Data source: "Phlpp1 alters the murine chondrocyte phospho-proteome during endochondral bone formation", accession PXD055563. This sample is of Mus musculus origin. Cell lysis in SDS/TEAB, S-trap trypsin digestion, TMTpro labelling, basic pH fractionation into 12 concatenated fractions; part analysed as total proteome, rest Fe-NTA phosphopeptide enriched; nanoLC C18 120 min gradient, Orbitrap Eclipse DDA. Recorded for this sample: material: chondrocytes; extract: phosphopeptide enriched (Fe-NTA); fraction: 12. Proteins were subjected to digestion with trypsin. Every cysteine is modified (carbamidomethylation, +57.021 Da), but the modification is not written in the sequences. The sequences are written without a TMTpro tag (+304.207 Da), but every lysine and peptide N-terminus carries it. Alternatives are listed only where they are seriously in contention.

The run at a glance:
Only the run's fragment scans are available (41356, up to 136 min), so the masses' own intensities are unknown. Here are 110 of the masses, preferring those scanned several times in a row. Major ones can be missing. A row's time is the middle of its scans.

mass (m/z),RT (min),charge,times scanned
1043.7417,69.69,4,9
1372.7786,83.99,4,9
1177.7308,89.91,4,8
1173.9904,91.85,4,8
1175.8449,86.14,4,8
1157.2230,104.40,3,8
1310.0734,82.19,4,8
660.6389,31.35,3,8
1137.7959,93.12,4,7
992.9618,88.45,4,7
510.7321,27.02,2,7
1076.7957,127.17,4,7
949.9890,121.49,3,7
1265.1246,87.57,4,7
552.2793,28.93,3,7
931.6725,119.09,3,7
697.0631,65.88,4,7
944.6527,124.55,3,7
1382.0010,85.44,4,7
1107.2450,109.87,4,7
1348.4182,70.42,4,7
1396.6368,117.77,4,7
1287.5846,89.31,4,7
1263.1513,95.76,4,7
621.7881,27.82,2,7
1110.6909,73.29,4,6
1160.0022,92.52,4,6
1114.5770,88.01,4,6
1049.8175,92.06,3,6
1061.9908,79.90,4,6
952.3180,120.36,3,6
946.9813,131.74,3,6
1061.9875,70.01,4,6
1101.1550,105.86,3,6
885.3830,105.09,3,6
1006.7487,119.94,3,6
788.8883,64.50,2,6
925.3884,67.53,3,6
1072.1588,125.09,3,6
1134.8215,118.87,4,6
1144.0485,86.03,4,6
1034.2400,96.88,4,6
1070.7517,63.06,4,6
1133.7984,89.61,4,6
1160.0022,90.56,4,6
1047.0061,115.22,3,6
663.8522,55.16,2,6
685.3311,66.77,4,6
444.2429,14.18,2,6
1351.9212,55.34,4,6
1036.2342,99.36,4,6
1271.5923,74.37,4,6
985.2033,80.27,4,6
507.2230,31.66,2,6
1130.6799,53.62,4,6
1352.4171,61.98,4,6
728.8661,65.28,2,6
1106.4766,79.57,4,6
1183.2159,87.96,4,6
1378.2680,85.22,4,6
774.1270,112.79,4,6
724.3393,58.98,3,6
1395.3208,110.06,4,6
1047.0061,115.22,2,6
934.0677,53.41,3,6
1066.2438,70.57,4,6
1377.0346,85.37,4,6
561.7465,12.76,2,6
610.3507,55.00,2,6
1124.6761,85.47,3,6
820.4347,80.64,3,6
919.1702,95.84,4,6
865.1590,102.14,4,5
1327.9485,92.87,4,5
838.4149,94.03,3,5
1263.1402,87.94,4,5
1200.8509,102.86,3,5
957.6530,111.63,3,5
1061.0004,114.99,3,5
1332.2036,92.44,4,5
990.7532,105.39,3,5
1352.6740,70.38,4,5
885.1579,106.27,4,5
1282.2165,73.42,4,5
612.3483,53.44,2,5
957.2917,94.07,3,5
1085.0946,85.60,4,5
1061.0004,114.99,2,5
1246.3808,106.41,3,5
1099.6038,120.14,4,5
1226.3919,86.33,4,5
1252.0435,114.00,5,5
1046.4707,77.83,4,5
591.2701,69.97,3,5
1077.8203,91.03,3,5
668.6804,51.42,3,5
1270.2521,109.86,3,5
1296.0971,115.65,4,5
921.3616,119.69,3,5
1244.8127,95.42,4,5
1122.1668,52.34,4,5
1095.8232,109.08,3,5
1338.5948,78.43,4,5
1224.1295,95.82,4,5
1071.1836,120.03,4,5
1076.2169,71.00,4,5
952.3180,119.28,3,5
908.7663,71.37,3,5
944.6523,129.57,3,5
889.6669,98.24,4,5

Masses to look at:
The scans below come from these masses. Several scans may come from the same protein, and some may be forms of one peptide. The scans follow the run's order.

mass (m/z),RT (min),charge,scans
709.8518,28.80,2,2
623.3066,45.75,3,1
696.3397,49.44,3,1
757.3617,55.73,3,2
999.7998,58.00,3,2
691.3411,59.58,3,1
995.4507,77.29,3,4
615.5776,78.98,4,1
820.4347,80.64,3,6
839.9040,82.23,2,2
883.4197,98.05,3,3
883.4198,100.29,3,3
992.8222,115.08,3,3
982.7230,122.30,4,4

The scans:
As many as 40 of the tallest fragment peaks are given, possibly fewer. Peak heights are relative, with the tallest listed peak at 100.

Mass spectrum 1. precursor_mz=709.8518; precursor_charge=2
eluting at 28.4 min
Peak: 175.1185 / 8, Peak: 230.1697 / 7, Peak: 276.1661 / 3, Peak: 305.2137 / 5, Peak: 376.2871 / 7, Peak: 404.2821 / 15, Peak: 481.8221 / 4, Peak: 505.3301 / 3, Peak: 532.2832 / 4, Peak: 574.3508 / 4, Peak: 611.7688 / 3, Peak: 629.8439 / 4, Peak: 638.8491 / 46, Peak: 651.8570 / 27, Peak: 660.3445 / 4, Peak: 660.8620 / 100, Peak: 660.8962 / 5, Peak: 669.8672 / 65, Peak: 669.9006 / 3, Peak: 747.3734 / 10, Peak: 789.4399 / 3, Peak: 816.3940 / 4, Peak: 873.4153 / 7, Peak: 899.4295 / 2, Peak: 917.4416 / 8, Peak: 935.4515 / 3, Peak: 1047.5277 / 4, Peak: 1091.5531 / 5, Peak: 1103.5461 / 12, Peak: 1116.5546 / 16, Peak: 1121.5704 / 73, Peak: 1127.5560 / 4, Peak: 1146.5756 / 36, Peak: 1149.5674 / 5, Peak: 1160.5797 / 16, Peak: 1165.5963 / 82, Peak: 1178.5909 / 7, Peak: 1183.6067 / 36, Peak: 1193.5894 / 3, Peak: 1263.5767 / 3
Fragment assignments: 175.1185 y1, 276.1661 y2, 305.2137 whole tag, 376.2871 a1, 404.2821 b1, 505.3301 b2, 532.2832 y4, 574.3508 b3-H3PO4, 660.3445 y5, 660.8620 prec-H3PO4++, 747.3734 y6, 789.4399 b5-H3PO4, 816.3940 y7-H3PO4, 917.4416 y8-H3PO4
Possible peptides:
  VTS[+79.9663]SQQQTR - 98%
Source protein: Paxillin (Pxn, Q8VI36)

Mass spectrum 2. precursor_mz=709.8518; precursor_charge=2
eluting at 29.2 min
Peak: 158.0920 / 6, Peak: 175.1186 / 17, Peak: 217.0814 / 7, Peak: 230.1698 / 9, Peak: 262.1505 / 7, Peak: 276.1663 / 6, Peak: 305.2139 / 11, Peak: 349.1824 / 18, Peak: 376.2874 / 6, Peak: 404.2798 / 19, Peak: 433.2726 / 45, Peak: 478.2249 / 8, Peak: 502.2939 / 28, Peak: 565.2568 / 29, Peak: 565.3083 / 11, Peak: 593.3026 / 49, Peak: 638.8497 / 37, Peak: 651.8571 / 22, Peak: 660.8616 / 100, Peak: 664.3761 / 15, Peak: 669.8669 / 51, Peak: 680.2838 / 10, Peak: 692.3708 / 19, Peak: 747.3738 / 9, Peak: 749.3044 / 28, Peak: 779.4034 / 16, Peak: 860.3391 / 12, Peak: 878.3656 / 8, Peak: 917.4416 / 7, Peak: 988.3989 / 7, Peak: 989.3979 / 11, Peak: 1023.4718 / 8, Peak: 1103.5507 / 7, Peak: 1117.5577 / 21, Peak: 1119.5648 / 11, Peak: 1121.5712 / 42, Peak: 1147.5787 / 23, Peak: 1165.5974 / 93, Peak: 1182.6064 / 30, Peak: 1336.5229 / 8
Same precursor as scan 1. Recurring here: scan 1's b1, y1, y2 and y6.
Fragment assignments: 158.0920 y1-NH3, 175.1186 y1, 276.1663 y2, 305.2139 whole tag, 376.2874 a1, 404.2798 b1, 660.8616 prec-H3PO4++, 747.3738 y6, 917.4416 y8-H3PO4
Possible peptides:
  VTS[+79.9663]SQQQTR - 75%
  VT[+79.9663]SSQQQTR - 25%
The doubt is over which residue is modified.
Source protein: Paxillin (Pxn, Q8VI36)

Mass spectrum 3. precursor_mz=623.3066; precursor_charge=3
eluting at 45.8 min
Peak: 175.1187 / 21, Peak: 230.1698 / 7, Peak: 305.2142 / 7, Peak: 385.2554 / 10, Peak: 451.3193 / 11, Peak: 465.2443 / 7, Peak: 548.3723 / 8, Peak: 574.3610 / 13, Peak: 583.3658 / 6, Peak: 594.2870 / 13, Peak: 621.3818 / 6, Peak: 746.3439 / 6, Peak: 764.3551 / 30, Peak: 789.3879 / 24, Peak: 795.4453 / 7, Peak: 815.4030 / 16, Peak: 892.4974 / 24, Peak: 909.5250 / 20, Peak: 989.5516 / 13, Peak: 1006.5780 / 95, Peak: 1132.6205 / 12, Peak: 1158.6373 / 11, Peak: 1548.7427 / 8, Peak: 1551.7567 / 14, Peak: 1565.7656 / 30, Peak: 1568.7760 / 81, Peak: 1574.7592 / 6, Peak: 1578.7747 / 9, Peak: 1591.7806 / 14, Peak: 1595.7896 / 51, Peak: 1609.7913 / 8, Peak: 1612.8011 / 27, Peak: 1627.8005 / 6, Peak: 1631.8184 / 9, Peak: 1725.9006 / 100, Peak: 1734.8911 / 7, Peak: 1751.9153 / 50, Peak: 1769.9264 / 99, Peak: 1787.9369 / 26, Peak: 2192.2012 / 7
Fragment assignments: 175.1187 y1, 305.2142 whole tag, 385.2554 y3, 465.2443 b1, 594.2870 b2, 621.3818 y5-NH3, 764.3551 b4-H3PO4, 795.4453 y7-NH3, 892.4974 y8-NH3, 909.5250 y8, 989.5516 y9-NH3, 1006.5780 y9
Possible peptides:
  CETS[+79.9663]PPSSPRPLR - 90%
  CET[+79.9663]SPPSSPRPLR - 10%
The doubt is over which residue is modified.
Source protein: Liprin-alpha 1 (Ppfia1, B8QI33)

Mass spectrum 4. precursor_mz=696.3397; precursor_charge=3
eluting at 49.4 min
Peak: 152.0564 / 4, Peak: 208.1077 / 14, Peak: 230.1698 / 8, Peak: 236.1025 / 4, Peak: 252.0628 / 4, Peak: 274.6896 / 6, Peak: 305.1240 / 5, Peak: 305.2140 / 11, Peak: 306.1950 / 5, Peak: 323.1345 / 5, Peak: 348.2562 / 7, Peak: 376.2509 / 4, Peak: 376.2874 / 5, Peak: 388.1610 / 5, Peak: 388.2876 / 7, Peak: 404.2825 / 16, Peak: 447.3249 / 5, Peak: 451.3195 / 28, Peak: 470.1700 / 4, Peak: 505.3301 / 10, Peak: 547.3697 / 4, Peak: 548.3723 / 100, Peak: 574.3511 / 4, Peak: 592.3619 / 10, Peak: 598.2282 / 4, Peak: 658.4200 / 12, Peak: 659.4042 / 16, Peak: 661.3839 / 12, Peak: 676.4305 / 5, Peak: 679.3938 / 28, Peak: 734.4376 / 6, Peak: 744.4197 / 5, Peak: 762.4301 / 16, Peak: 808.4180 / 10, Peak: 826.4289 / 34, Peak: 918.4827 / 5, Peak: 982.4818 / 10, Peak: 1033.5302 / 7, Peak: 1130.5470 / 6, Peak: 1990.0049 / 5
Fragment assignments: 274.6896 y2++, 305.2140 whole tag, 376.2874 a1, 404.2825 b1, 451.3195 y1, 505.3301 b2, 548.3723 y2, 574.3511 b3-H2O, 592.3619 b3, 658.4200 y3-H2O, 659.4042 y3-NH3, 661.3839 b4-H2O, 676.4305 y3, 679.3938 b4, 762.4301 b5-CH4SO, 808.4180 b5-H2O, 826.4289 b5, 982.4818 b7-H3PO4
Possible peptides:
  VTSSM[+15.9949]SS[+79.9663]PSM[+15.9949]QPK - 80%
  VTSSM[+15.9949]S[+79.9663]SPSM[+15.9949]QPK - 10%
  VTSSM[+15.9949]SSPS[+79.9663]M[+15.9949]QPK - 10%
The doubt is over which residue is modified.
Source protein: Liprin-alpha 1 (Ppfia1, B8QI33)

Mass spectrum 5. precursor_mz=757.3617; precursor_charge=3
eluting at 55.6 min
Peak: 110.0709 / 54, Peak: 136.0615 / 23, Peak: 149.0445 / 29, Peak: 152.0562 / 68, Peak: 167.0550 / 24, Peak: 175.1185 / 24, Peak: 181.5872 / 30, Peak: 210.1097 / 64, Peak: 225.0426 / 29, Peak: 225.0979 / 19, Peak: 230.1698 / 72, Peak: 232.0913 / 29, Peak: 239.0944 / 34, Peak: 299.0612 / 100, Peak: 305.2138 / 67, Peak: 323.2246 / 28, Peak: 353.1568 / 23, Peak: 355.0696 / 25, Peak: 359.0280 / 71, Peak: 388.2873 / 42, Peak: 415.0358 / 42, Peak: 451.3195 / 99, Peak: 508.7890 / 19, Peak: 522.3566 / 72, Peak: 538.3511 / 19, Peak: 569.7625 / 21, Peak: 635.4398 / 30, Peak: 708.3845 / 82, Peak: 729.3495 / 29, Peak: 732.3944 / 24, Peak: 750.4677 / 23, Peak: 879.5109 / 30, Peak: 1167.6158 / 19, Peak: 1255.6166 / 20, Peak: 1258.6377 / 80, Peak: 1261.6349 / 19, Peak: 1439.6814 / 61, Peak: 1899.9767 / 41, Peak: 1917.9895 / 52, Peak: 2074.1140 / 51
Fragment assignments: 110.0709 immonium H, 305.2138 whole tag, 451.3195 y1, 508.7890 y6++, 522.3566 y2, 635.4398 y3, 732.3944 b4-H3PO4, 750.4677 y4, 879.5109 y5
Possible peptides:
  RS[+79.9663]SDGSLS[+79.9663]HEDLAK - 30%
  RSS[+79.9663]DGSLS[+79.9663]HEDLAK - 30%
  RS[+79.9663]SDGS[+79.9663]LSHEDLAK - 20%
  RSS[+79.9663]DGS[+79.9663]LSHEDLAK - 15%
The doubt is over which residue is modified.
Source protein: Liprin-alpha 1 (Ppfia1, B8QI33)

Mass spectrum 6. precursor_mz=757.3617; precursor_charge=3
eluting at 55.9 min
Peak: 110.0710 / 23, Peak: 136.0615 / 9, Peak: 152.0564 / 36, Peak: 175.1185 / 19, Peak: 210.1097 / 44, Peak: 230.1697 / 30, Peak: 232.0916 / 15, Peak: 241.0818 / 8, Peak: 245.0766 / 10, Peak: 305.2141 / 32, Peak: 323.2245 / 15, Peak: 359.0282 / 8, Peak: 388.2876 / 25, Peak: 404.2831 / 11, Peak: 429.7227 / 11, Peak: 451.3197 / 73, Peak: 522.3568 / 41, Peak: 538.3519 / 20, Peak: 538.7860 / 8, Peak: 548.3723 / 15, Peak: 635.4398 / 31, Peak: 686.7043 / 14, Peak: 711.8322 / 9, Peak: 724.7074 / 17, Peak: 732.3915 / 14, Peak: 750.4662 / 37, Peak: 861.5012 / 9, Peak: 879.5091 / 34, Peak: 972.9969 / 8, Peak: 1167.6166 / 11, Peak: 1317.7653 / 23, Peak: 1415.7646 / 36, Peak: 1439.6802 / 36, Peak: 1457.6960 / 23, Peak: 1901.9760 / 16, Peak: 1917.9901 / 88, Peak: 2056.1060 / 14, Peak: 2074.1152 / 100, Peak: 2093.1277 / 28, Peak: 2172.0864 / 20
Fragment assignments: 110.0710 immonium H, 305.2141 whole tag, 451.3197 y1, 522.3568 y2, 635.4398 y3, 724.7074 prec-H3PO4+++, 732.3915 b4-H3PO4, 750.4662 y4, 861.5012 y5-H2O, 879.5091 y5
Possible peptides:
  RS[+79.9663]SDGSLS[+79.9663]HEDLAK - 25%
  RSS[+79.9663]DGSLS[+79.9663]HEDLAK - 25%
  RS[+79.9663]SDGS[+79.9663]LSHEDLAK - 15%
  RSS[+79.9663]DGS[+79.9663]LSHEDLAK - 15%
The doubt is over which residue is modified.
Source protein: Liprin-alpha 1 (Ppfia1, B8QI33)

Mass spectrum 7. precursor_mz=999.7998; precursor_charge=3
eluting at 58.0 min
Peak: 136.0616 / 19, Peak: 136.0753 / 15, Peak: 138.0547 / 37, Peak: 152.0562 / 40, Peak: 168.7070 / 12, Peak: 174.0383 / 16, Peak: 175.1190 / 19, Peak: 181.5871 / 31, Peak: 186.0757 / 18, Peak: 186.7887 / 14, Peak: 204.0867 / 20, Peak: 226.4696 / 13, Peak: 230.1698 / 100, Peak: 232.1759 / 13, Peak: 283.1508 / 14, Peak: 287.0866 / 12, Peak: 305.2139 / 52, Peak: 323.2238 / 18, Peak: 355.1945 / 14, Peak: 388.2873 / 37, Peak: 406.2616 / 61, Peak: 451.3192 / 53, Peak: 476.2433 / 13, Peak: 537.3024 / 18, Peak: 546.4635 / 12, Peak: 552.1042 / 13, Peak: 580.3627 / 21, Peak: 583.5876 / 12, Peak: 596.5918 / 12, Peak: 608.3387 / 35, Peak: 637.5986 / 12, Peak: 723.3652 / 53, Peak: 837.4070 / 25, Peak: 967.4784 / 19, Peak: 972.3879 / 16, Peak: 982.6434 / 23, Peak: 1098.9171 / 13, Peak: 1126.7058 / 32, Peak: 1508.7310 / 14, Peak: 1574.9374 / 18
Fragment assignments: 136.0753 immonium Y, 305.2139 whole tag, 406.2616 b1, 451.3192 y1, 537.3024 b2, 580.3627 y2, 608.3387 b3, 723.3652 b4, 837.4070 b5, 1126.7058 y4
Possible peptides:
  TMADNSS[+79.9663]DEYEEDNKEK - 45%
  TMADNS[+79.9663]SDEYEEDNKEK - 45%
  TMADNSSDEY[+79.9663]EEDNKEK - 10%
The doubt is over which residue is modified.
Source protein: Intraflagellar transport protein 46 homolog (Ift46, A0A5F8MPR6)

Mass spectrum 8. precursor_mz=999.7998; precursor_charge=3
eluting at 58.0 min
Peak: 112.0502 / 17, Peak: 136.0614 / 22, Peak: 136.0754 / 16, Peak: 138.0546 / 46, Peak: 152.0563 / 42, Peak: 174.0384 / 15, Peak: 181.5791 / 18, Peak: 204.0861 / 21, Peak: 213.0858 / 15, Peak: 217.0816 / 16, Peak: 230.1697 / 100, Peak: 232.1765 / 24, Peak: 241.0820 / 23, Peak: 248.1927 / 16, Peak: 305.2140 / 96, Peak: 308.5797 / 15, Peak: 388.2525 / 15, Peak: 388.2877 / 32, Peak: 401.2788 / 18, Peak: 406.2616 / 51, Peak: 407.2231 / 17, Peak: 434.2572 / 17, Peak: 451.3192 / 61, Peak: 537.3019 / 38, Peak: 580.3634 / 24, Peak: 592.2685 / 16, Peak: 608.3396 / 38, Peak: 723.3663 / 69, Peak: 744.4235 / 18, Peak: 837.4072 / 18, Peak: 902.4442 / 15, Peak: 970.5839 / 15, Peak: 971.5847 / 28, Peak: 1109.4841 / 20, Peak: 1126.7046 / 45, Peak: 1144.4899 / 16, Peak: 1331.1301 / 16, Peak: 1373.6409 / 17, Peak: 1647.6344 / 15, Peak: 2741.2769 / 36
Fragment assignments: 136.0754 immonium Y, 305.2140 whole tag, 406.2616 b1, 451.3192 y1, 537.3019 b2, 580.3634 y2, 608.3396 b3, 723.3663 b4, 837.4072 b5, 1126.7046 y4
Possible peptides:
  TMADNS[+79.9663]SDEYEEDNKEK - 45%
  TMADNSS[+79.9663]DEYEEDNKEK - 45%
  TMADNSSDEY[+79.9663]EEDNKEK - 10%
The doubt is over which residue is modified.
Source protein: Intraflagellar transport protein 46 homolog (Ift46, A0A5F8MPR6)

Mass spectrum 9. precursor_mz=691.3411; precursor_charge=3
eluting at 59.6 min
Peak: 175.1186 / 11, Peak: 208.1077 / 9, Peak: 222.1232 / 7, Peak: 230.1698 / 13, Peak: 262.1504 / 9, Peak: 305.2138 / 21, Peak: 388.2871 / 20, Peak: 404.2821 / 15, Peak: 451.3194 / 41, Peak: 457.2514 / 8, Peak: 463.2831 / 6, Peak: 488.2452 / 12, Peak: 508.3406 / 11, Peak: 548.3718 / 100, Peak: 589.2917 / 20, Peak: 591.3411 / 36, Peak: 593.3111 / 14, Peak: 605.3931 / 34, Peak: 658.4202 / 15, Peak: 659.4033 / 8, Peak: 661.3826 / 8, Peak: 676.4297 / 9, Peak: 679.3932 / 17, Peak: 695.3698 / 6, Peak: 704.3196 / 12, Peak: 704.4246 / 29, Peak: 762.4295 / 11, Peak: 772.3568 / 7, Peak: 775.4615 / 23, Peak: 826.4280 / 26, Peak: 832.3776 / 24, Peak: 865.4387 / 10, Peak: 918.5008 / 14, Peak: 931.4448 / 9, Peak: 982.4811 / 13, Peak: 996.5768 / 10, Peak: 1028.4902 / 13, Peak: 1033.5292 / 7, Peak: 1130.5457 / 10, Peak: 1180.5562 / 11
Fragment assignments: 305.2138 whole tag, 404.2821 b1, 451.3194 y1, 548.3718 y2, 658.4202 y3-H2O, 659.4033 y3-NH3, 661.3826 b4-H2O, 676.4297 y3, 679.3932 b4, 762.4295 b5-CH4SO, 826.4280 b5, 982.4811 b7-H3PO4
Possible peptides:
  VTSSM[+15.9949]SS[+79.9663]PSMQPK picked at isotope +1 - 70%
  VTSSM[+15.9949]S[+79.9663]SPSMQPK picked at isotope +1 - 15%
  VTSSM[+15.9949]SSPS[+79.9663]MQPK picked at isotope +1 - 10%
The doubt is over which residue is modified.
Source protein: Liprin-alpha 1 (Ppfia1, B8QI33)

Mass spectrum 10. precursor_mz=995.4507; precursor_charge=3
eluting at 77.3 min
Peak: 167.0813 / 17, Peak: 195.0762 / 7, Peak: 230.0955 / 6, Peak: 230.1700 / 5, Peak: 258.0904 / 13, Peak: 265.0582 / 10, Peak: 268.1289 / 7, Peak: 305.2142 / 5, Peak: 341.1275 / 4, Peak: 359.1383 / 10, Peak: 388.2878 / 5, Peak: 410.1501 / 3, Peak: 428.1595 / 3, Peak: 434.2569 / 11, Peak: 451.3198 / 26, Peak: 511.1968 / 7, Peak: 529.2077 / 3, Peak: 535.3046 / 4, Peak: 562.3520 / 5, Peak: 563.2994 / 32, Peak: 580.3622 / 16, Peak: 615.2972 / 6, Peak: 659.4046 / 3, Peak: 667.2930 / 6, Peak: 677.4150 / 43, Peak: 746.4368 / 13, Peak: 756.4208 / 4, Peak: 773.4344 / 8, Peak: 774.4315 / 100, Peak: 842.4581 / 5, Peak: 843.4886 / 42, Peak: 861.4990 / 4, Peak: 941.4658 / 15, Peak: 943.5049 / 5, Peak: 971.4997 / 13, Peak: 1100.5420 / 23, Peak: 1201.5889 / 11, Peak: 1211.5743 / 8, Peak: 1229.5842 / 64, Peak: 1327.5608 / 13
Fragment assignments: 230.0955 PC-CO internal, 258.0904 PC internal, 265.0582 PS[+79.9663] internal, 305.2142 whole tag, 341.1275 PCT-H2O internal, 359.1383 PCT internal, 434.2569 b1, 451.3198 y1, 535.3046 a2, 562.3520 y2-H2O, 563.2994 b2, 580.3622 y2, 659.4046 y3-H2O, 677.4150 y3, 746.4368 y4-H3PO4, 773.4344 b4, 842.4581 b5-H3PO4, 843.4886 y5-H3PO4, 941.4658 y5, 971.4997 b6-H3PO4, 1100.5420 b7-H3PO4, 1229.5842 b8-H3PO4, 1327.5608 b8
Possible peptides:
  EEPLS[+79.9663]EEEPCTSTAVPS[+79.9663]PEK - 99%
Source protein: Nucleolar protein 58 (Nop58, Q6DFW4)

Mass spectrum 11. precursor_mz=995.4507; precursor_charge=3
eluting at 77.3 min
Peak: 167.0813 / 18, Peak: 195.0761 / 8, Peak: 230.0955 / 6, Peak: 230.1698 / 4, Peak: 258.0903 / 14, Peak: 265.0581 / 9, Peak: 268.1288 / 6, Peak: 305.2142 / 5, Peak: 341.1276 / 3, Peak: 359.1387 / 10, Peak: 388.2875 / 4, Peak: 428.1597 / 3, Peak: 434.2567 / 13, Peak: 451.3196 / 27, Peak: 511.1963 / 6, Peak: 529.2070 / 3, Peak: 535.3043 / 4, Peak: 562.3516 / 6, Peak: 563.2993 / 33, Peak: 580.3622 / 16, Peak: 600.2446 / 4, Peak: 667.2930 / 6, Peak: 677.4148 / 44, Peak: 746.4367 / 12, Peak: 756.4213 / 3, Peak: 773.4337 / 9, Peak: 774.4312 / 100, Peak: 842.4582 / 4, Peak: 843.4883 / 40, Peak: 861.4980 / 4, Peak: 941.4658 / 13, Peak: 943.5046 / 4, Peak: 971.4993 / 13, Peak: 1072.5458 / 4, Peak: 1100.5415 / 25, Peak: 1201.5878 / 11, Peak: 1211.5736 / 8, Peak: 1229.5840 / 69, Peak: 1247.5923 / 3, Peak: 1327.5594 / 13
Same precursor as scan 10 and at about the same time. Shared peaks include scan 10's b1, b2, b4, b8, y1, y2, y3 and y5.
Fragment assignments: 230.0955 PC-CO internal, 258.0903 PC internal, 265.0581 PS[+79.9663] internal, 305.2142 whole tag, 341.1276 PCT-H2O internal, 359.1387 PCT internal, 434.2567 b1, 451.3196 y1, 535.3043 a2, 562.3516 y2-H2O, 563.2993 b2, 580.3622 y2, 677.4148 y3, 746.4367 y4-H3PO4, 773.4337 b4, 842.4582 b5-H3PO4, 843.4883 y5-H3PO4, 941.4658 y5, 971.4993 b6-H3PO4, 1100.5415 b7-H3PO4, 1229.5840 b8-H3PO4, 1327.5594 b8
Possible peptides:
  EEPLS[+79.9663]EEEPCTSTAVPS[+79.9663]PEK - 98%
Source protein: Nucleolar protein 58 (Nop58, Q6DFW4)

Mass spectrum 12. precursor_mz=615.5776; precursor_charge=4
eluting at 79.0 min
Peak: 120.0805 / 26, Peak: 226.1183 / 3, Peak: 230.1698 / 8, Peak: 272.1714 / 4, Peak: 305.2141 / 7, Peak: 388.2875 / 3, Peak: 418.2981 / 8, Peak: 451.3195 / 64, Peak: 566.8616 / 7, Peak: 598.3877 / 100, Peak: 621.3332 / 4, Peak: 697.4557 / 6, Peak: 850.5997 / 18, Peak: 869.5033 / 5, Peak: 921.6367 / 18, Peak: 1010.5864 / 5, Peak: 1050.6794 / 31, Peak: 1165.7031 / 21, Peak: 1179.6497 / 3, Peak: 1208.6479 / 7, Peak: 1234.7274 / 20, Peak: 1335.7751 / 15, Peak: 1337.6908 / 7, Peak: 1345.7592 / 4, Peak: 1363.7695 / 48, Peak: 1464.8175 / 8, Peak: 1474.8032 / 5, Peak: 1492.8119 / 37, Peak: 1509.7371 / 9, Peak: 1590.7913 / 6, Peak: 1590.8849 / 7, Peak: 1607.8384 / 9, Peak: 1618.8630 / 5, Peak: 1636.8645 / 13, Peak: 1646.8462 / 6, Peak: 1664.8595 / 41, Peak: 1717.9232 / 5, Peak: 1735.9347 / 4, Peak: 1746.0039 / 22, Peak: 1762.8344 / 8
Fragment assignments: 120.0805 immonium F, 305.2141 whole tag, 418.2981 b1, 451.3195 y1, 598.3877 y2, 697.4557 y3, 850.5997 b2, 869.5033 y5, 921.6367 b3, 1050.6794 b4, 1165.7031 b5, 1234.7274 b6-H3PO4, 1363.7695 b7-H3PO4, 1492.8119 b8-H3PO4, 1590.7913 b8, 1607.8384 b9-H3PO4, 1664.8595 b10-H3PO4, 1762.8344 b10
Possible peptides:
  IKAEDS[+79.9663]EEN[+0.9840]GVFK - 90%
Source protein: Integrin-binding sialoprotein (Ibsp, Q61711)

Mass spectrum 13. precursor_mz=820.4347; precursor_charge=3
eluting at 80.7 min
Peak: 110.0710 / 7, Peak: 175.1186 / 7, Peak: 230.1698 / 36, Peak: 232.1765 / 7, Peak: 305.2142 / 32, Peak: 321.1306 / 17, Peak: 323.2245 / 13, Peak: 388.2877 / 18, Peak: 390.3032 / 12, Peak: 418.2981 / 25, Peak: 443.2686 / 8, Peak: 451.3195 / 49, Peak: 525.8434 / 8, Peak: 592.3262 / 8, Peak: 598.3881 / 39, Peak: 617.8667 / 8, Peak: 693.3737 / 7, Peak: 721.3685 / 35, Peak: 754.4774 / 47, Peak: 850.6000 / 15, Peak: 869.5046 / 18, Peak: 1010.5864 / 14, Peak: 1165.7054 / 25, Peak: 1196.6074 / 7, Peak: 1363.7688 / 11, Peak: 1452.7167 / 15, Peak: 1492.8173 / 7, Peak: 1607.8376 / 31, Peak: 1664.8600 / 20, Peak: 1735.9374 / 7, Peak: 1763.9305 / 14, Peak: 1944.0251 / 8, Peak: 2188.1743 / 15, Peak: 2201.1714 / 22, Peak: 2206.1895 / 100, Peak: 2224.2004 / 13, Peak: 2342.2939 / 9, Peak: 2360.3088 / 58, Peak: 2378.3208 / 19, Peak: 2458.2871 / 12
The same neutral mass as scan 12, in a different charge state, but 2 min later. Shared peaks include that scan's b1, b2, b5, y1, y2 and y5.
Fragment assignments: 305.2142 whole tag, 390.3032 a1, 418.2981 b1, 451.3195 y1, 525.8434 b4++, 598.3881 y2, 617.8667 b6-H3PO4++, 754.4774 y4, 850.6000 b2, 869.5046 y5, 1165.7054 b5, 1196.6074 y8-H3PO4, 1363.7688 b7-H3PO4, 1492.8173 b8-H3PO4, 1607.8376 b9-H3PO4, 1664.8600 b10-H3PO4, 1763.9305 b11-H3PO4, 1944.0251 y12-H3PO4
Possible peptides:
  IKAEDS[+79.9663]EEN[+0.9840]GVFK - 90%
Source protein: Integrin-binding sialoprotein (Ibsp, Q61711)

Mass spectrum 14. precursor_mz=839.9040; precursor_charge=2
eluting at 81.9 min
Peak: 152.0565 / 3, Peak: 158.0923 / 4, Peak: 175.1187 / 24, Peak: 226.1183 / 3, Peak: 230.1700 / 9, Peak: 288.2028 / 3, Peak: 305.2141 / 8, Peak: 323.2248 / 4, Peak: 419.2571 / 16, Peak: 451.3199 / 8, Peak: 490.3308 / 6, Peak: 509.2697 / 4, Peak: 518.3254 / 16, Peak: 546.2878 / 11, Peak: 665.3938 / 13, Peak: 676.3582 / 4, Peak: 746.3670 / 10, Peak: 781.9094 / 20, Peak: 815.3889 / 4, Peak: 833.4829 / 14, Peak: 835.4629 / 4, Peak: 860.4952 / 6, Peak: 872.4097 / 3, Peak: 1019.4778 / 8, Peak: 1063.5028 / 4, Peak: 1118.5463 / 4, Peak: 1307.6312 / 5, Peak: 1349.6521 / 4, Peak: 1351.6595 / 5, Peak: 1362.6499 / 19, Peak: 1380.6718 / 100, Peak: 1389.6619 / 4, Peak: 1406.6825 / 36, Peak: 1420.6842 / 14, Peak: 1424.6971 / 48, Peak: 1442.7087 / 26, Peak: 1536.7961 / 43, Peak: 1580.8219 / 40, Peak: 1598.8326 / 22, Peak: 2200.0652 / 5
Fragment assignments: 158.0923 y1-NH3, 175.1187 y1, 305.2141 whole tag, 419.2571 b1, 490.3308 a2, 518.3254 b2, 546.2878 y4, 665.3938 b3, 746.3670 y6, 815.3889 y7-H3PO4, 835.4629 b5-H3PO4, 1063.5028 y9-H3PO4
Possible peptides:
  NVFTS[+79.9663]AEELER - 95%
Source protein: Protein eva-1 homolog B (Eva1b, Q8K2Y3) (or a close relative)

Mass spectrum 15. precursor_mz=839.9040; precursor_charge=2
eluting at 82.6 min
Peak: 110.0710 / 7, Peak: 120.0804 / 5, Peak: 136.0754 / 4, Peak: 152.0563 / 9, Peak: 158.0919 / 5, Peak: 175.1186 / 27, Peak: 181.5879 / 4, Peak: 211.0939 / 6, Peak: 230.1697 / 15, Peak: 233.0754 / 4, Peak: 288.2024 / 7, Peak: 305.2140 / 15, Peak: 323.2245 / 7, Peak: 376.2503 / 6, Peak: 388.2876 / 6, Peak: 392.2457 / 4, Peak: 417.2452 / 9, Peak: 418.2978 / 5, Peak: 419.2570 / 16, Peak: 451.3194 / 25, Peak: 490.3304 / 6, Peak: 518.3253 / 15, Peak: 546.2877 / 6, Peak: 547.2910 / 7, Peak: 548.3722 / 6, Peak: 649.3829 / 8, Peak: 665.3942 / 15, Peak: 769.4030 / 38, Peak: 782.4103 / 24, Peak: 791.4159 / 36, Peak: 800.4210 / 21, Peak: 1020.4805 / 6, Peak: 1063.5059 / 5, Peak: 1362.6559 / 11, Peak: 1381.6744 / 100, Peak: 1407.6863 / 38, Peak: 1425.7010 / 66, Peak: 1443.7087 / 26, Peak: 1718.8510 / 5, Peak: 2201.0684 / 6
The same precursor as scan 14. Recurring here: that scan's b1, b2, b3, y1 and y4.
Fragment assignments: 120.0804 immonium F, 158.0919 y1-NH3, 175.1186 y1, 305.2140 whole tag, 417.2452 y3, 419.2570 b1, 490.3304 a2, 518.3253 b2, 546.2877 y4, 665.3942 b3, 1063.5059 y9-H3PO4
Possible peptides:
  NVFTS[+79.9663]AEELER - 70%
  NVFT[+79.9663]SAEELER - 25%
The doubt is over which residue is modified.
Source protein: Protein eva-1 homolog B (Eva1b, Q8K2Y3) (or a close relative)

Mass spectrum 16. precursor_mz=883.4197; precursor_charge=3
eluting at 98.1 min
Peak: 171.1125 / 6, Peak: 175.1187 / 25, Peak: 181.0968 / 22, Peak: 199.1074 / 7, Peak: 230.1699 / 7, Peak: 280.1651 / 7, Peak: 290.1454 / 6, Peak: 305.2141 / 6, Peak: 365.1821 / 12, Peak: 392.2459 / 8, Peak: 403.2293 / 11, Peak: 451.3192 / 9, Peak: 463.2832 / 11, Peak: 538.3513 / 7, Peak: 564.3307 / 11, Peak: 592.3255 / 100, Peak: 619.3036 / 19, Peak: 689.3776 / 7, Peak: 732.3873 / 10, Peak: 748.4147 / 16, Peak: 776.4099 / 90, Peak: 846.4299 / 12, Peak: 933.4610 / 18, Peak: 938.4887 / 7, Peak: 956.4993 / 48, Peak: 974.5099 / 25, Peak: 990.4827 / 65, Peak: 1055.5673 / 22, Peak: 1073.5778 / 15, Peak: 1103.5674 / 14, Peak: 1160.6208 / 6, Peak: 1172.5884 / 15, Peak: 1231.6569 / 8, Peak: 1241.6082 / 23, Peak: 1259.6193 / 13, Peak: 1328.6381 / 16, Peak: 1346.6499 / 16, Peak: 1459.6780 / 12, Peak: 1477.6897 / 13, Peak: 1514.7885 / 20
Fragment assignments: 171.1125 LG internal, 175.1187 y1, 181.0968 PT-H2O internal, 199.1074 PT internal, 290.1454 y2, 305.2141 whole tag, 392.2459 b1, 403.2293 y3, 463.2832 b2, 564.3307 a3, 592.3255 b3, 619.3036 y5, 689.3776 b4, 732.3873 y6, 748.4147 a5, 776.4099 b5, 846.4299 y7, 933.4610 y8, 956.4993 b7-H2O, 974.5099 b7, 990.4827 y9, 1055.5673 b8-H2O, 1073.5778 b8, 1103.5674 y10, 1172.5884 y11-H3PO4, 1259.6193 y12-H3PO4, 1346.6499 y13-H3PO4, 1477.6897 y14-H3PO4
Possible peptides:
  SAEPSPTVMSSS[+79.9663]LGSNLSELDR - 90%
  SAEPSPTVMSS[+79.9663]SLGSNLSELDR - 10%
The doubt is over which residue is modified.
Source protein: Paxillin (Pxn, Q8VI36)

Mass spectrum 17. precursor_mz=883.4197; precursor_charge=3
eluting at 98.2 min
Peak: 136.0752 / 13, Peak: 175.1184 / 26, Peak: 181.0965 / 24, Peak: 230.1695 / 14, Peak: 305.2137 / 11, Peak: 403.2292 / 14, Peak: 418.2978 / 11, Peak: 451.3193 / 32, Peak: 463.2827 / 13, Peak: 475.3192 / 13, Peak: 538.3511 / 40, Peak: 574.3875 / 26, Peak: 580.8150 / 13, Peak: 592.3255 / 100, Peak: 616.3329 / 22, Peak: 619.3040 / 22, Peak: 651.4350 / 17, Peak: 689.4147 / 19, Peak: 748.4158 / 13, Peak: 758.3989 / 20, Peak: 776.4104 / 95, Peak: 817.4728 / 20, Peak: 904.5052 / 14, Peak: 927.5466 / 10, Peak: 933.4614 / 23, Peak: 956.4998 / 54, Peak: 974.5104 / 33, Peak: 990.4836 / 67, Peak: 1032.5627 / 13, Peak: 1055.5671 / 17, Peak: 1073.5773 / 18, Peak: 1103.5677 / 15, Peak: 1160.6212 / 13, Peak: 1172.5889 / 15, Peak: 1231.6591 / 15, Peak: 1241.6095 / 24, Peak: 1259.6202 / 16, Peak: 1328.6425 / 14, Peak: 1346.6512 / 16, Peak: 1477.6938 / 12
Same precursor as scan 16 and at about the same time. Recurring here: that scan's b7, b8, y1, y3, y5, y8, y9 and y10.
Fragment assignments: 175.1184 y1, 305.2137 whole tag, 403.2292 y3, 463.2827 b2, 592.3255 b3, 619.3040 y5, 748.4158 a5, 758.3989 b5-H2O, 776.4104 b5, 933.4614 y8, 956.4998 b7-H2O, 974.5104 b7, 990.4836 y9, 1055.5671 b8-H2O, 1073.5773 b8, 1103.5677 y10, 1172.5889 y11-H3PO4, 1259.6202 y12-H3PO4, 1346.6512 y13-H3PO4, 1477.6938 y14-H3PO4
Possible peptides:
  SAEPSPTVMSSS[+79.9663]LGSNLSELDR - 90%
  SAEPSPTVMSS[+79.9663]SLGSNLSELDR - 10%
The doubt is over which residue is modified.
Source protein: Paxillin (Pxn, Q8VI36)
Likely co-fragmented peptide: GIVDQSQQAYQEAFEISK (3+), giving 451.3193 y1, 475.3192 b2, 538.3511 y2, 574.3875 b3, 651.4350 y3, 689.4147 b4, 817.4728 b5, 904.5052 b6, 927.5466 y5, 1032.5627 b7, 1160.6212 b8, 1231.6591 b9

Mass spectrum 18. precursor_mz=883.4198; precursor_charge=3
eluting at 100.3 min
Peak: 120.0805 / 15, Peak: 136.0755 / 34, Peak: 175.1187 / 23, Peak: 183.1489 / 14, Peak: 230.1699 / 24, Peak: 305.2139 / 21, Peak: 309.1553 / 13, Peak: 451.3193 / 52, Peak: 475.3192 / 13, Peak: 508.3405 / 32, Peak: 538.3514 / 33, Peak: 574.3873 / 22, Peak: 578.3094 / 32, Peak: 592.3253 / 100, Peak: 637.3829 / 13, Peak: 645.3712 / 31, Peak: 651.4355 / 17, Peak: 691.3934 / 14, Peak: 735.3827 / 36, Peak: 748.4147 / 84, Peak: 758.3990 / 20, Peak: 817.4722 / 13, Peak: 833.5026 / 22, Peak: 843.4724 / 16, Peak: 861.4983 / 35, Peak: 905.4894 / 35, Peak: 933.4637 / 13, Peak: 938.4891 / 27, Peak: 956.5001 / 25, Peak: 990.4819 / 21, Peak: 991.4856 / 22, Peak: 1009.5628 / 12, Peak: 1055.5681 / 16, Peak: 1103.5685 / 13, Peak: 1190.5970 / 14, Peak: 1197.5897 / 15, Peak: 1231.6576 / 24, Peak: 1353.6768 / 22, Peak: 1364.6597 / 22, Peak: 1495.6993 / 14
Same precursor as scan 16, but 2 min later. A modification may sit on another residue here, which would move the fragments between the two sites. The peaks in common include that scan's b3, y1, y8, y9 and y10.
Fragment assignments: 175.1187 y1, 305.2139 whole tag, 592.3253 b3, 758.3990 b5-H3PO4, 933.4637 y8, 956.5001 b7-H3PO4, 990.4819 y9, 991.4856 y9 isotope, 1055.5681 b8-H3PO4, 1103.5685 y10, 1190.5970 y11, 1364.6597 y13, 1495.6993 y14
Possible peptides:
  SAEPS[+79.9663]PTVMSSSLGSNLSELDR - 85%
Source protein: Paxillin (Pxn, Q8VI36)

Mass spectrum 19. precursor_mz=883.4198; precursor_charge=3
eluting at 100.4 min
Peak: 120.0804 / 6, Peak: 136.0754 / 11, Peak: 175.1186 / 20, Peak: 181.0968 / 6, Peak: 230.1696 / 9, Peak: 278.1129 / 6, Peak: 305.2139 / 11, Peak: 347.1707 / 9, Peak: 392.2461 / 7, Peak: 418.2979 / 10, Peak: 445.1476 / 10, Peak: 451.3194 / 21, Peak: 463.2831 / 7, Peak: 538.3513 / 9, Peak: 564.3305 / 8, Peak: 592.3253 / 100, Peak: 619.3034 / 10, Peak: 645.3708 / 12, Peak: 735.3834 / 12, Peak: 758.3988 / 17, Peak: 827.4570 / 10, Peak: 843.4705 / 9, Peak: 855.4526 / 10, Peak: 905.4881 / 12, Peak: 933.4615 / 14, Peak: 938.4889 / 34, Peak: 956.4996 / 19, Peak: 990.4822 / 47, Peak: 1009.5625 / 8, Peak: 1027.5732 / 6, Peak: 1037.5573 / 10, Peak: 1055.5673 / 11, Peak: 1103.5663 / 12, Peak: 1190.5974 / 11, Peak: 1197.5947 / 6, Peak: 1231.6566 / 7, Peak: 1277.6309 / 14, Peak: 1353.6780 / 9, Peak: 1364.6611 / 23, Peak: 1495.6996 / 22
Same precursor as scan 18 and at about the same time. Recurring here: scan 18's b3, y1, y8, y9, y10, y11, y13 and y14.
Fragment assignments: 175.1186 y1, 305.2139 whole tag, 392.2461 b1, 463.2831 b2, 564.3305 a3, 592.3253 b3, 619.3034 y5, 758.3988 b5-H3PO4, 855.4526 b6-H3PO4, 933.4615 y8, 956.4996 b7-H3PO4, 990.4822 y9, 1055.5673 b8-H3PO4, 1103.5663 y10, 1190.5974 y11, 1277.6309 y12, 1364.6611 y13, 1495.6996 y14
Possible peptides:
  SAEPS[+79.9663]PTVMSSSLGSNLSELDR - 95%
Source protein: Paxillin (Pxn, Q8VI36)

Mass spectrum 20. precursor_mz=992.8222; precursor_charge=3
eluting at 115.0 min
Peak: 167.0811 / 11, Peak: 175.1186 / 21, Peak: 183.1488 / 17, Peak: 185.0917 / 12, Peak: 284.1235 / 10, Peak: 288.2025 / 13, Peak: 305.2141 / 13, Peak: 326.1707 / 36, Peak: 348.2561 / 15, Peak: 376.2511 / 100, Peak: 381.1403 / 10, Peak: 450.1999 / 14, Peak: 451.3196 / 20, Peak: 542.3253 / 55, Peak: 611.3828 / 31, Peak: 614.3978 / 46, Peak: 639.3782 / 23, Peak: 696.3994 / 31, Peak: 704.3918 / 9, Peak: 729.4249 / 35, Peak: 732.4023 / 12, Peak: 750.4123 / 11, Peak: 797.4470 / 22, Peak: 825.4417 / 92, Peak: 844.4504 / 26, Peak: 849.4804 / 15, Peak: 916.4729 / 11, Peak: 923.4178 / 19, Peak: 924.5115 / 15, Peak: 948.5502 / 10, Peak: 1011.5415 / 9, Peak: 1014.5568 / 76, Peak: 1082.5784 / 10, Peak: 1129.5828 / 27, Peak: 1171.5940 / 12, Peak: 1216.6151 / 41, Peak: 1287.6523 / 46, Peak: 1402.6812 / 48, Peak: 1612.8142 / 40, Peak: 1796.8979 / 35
Fragment assignments: 167.0811 PS-H2O internal, 175.1186 y1, 185.0917 PS internal, 284.1235 PGE internal, 288.2025 y2, 305.2141 whole tag, 326.1707 PLD internal, 348.2561 a1, 376.2511 b1, 542.3253 b3-H3PO4, 614.3978 y5, 639.3782 b4-H3PO4, 696.3994 b5-H3PO4, 729.4249 y6, 825.4417 b6-H3PO4, 844.4504 y7, 923.4178 b6, 924.5115 b7-H3PO4, 1011.5415 b8-H3PO4, 1014.5568 y9, 1082.5784 b9-H3PO4, 1129.5828 y10, 1216.6151 y11, 1287.6523 y12, 1402.6812 y13, 1612.8142 y15, 1796.8979 y17
Possible peptides:
  APS[+79.9663]PGEVSAPSPLDASDGLDDLNVLR - 99%
Source protein: snRNA-activating protein complex subunit 4 (Snapc4, Q8BP86)

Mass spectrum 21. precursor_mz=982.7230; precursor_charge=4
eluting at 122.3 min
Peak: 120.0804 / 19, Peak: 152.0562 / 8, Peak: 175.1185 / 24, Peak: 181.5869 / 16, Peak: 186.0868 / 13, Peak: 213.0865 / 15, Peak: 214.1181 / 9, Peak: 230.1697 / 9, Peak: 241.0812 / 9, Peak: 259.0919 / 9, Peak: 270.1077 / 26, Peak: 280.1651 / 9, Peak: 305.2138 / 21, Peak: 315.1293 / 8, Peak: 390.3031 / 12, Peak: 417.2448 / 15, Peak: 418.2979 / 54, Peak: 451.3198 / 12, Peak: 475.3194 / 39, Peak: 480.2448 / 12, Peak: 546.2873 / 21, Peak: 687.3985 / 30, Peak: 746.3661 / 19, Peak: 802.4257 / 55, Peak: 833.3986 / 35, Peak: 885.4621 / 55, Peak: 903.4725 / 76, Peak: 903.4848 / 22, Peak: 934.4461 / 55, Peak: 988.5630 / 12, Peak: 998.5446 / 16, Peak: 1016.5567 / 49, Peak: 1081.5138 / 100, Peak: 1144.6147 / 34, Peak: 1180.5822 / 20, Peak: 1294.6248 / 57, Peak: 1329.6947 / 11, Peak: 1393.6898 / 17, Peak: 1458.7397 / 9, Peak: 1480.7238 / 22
Relative to scan 14, the neutral mass is about 2249.07 Da heavier. Recurring here: that scan's y1, y4 and y6.
Fragment assignments: 120.0804 immonium F, 175.1185 y1, 186.0868 QG internal, 213.0865 PD internal, 214.1181 VN internal, 241.0812 EE-H2O internal, 259.0919 EE internal, 270.1077 GPD internal, 305.2138 whole tag, 315.1293 GQE internal, 390.3031 a1, 417.2448 y3, 418.2979 b1, 475.3194 b2, 480.2448 PDGPL internal, 546.2873 y4, 687.3985 b4, 746.3661 y6, 802.4257 b5, 833.3986 y7, 885.4621 b6-H2O, 903.4725 b6, 934.4461 y8, 988.5630 a7, 998.5446 b7-H2O, 1016.5567 b7, 1081.5138 y9, 1144.6147 b8, 1180.5822 y10, 1294.6248 y11, 1329.6947 b10, 1393.6898 y12, 1458.7397 b11, 1480.7238 y13
Possible peptides:
  LGPDDTLQGQELS[+79.9663]TEPDGPLSVNVFTSAEELER - 65%
  LGPDDTLQGQELST[+79.9663]EPDGPLSVNVFTSAEELER - 30%
The doubt is over which residue is modified.
Source protein: Protein eva-1 homolog B (Eva1b, Q8K2Y3)

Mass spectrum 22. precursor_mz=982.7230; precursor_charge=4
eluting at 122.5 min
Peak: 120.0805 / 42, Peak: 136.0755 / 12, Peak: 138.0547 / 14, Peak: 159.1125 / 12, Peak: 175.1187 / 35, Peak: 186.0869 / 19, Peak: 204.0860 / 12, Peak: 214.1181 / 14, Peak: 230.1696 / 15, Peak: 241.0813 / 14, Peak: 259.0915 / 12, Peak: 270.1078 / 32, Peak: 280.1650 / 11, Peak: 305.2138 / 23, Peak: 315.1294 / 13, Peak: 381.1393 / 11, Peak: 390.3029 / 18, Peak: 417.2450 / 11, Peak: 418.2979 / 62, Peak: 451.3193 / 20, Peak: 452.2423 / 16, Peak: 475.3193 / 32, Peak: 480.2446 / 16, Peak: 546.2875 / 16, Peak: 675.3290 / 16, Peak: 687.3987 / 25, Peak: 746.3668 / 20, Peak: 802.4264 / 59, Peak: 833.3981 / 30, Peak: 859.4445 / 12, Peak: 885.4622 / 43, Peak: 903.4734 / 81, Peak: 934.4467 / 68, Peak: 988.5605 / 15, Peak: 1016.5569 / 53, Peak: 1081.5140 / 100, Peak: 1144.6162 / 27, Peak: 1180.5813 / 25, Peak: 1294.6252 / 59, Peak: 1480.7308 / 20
Relative to scan 14, this peptide measures about 2249.07 Da heavier. Recurring here: scan 14's y1, y4 and y6.
Fragment assignments: 120.0805 immonium F, 175.1187 y1, 186.0869 QG internal, 214.1181 VN internal, 241.0813 EE-H2O internal, 259.0915 EE internal, 270.1078 GPD internal, 305.2138 whole tag, 315.1294 GQE internal, 390.3029 a1, 417.2450 y3, 418.2979 b1, 475.3193 b2, 480.2446 PDGPL internal, 546.2875 y4, 675.3290 y5, 687.3987 b4, 746.3668 y6, 802.4264 b5, 833.3981 y7, 885.4622 b6-H2O, 903.4734 b6, 934.4467 y8, 988.5605 a7, 1016.5569 b7, 1081.5140 y9, 1144.6162 b8, 1180.5813 y10, 1294.6252 y11, 1480.7308 y13
Possible peptides:
  LGPDDTLQGQELS[+79.9663]TEPDGPLSVNVFTSAEELER - 65%
  LGPDDTLQGQELST[+79.9663]EPDGPLSVNVFTSAEELER - 30%
  LGPDDTLQGQELSTEPDGPLS[+79.9663]VNVFTSAEELER - 5%
The doubt is over which residue is modified.
Source protein: Protein eva-1 homolog B (Eva1b, Q8K2Y3)

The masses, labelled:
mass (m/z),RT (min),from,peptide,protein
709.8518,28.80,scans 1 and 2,VTS[+79.9663]SQQQTR,Pxn
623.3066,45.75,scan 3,CETS[+79.9663]PPSSPRPLR (site uncertain),Ppfia1
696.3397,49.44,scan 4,VTSSM[+15.9949]SS[+79.9663]PSM[+15.9949]QPK (site uncertain),Ppfia1
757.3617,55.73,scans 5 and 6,RS[+79.9663]SDGSLS[+79.9663]HEDLAK (site uncertain),Ppfia1
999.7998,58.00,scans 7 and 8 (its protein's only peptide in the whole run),TMADNS[+79.9663]SDEYEEDNKEK (site uncertain),Ift46 (rests on one peptide)
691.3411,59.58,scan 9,VTSSM[+15.9949]SS[+79.9663]PSMQPK picked at isotope +1 (site uncertain),Ppfia1
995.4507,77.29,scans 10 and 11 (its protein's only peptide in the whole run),EEPLS[+79.9663]EEEPCTSTAVPS[+79.9663]PEK,Nop58 (rests on one peptide)
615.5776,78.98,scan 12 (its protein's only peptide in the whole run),IKAEDS[+79.9663]EEN[+0.9840]GVFK,Ibsp (rests on one peptide)
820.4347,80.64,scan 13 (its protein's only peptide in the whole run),IKAEDS[+79.9663]EEN[+0.9840]GVFK,Ibsp (rests on one peptide)
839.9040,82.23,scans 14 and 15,NVFTS[+79.9663]AEELER,Eva1b (or a close relative)
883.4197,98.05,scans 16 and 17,SAEPSPTVMSSS[+79.9663]LGSNLSELDR (site uncertain),Pxn
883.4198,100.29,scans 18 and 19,SAEPS[+79.9663]PTVMSSSLGSNLSELDR,Pxn
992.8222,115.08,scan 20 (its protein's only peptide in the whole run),APS[+79.9663]PGEVSAPSPLDASDGLDDLNVLR,Snapc4 (rests on one peptide)
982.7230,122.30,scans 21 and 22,LGPDDTLQGQELS[+79.9663]TEPDGPLSVNVFTSAEELER (site uncertain),Eva1b

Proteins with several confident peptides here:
- Scans 1, 2, 16, 17, 18 and 19: 2 peptides of Paxillin (Pxn, Q8VI36). These scans cover residues 126-147 and 248-256 of its 591 residues.
- Scans 3, 4, 5, 6 and 9: 3 peptides of Liprin-alpha 1 (Ppfia1, B8QI33). These scans cover residues 237-250, 772-784 and 1231-1243 of its 1267 residues.
- Scans 14, 15, 21 and 22: 2 peptides of Protein eva-1 homolog B (Eva1b, Q8K2Y3). These scans cover residues 90-122 of its 164 residues. 1 of the peptides could also come from a close relative.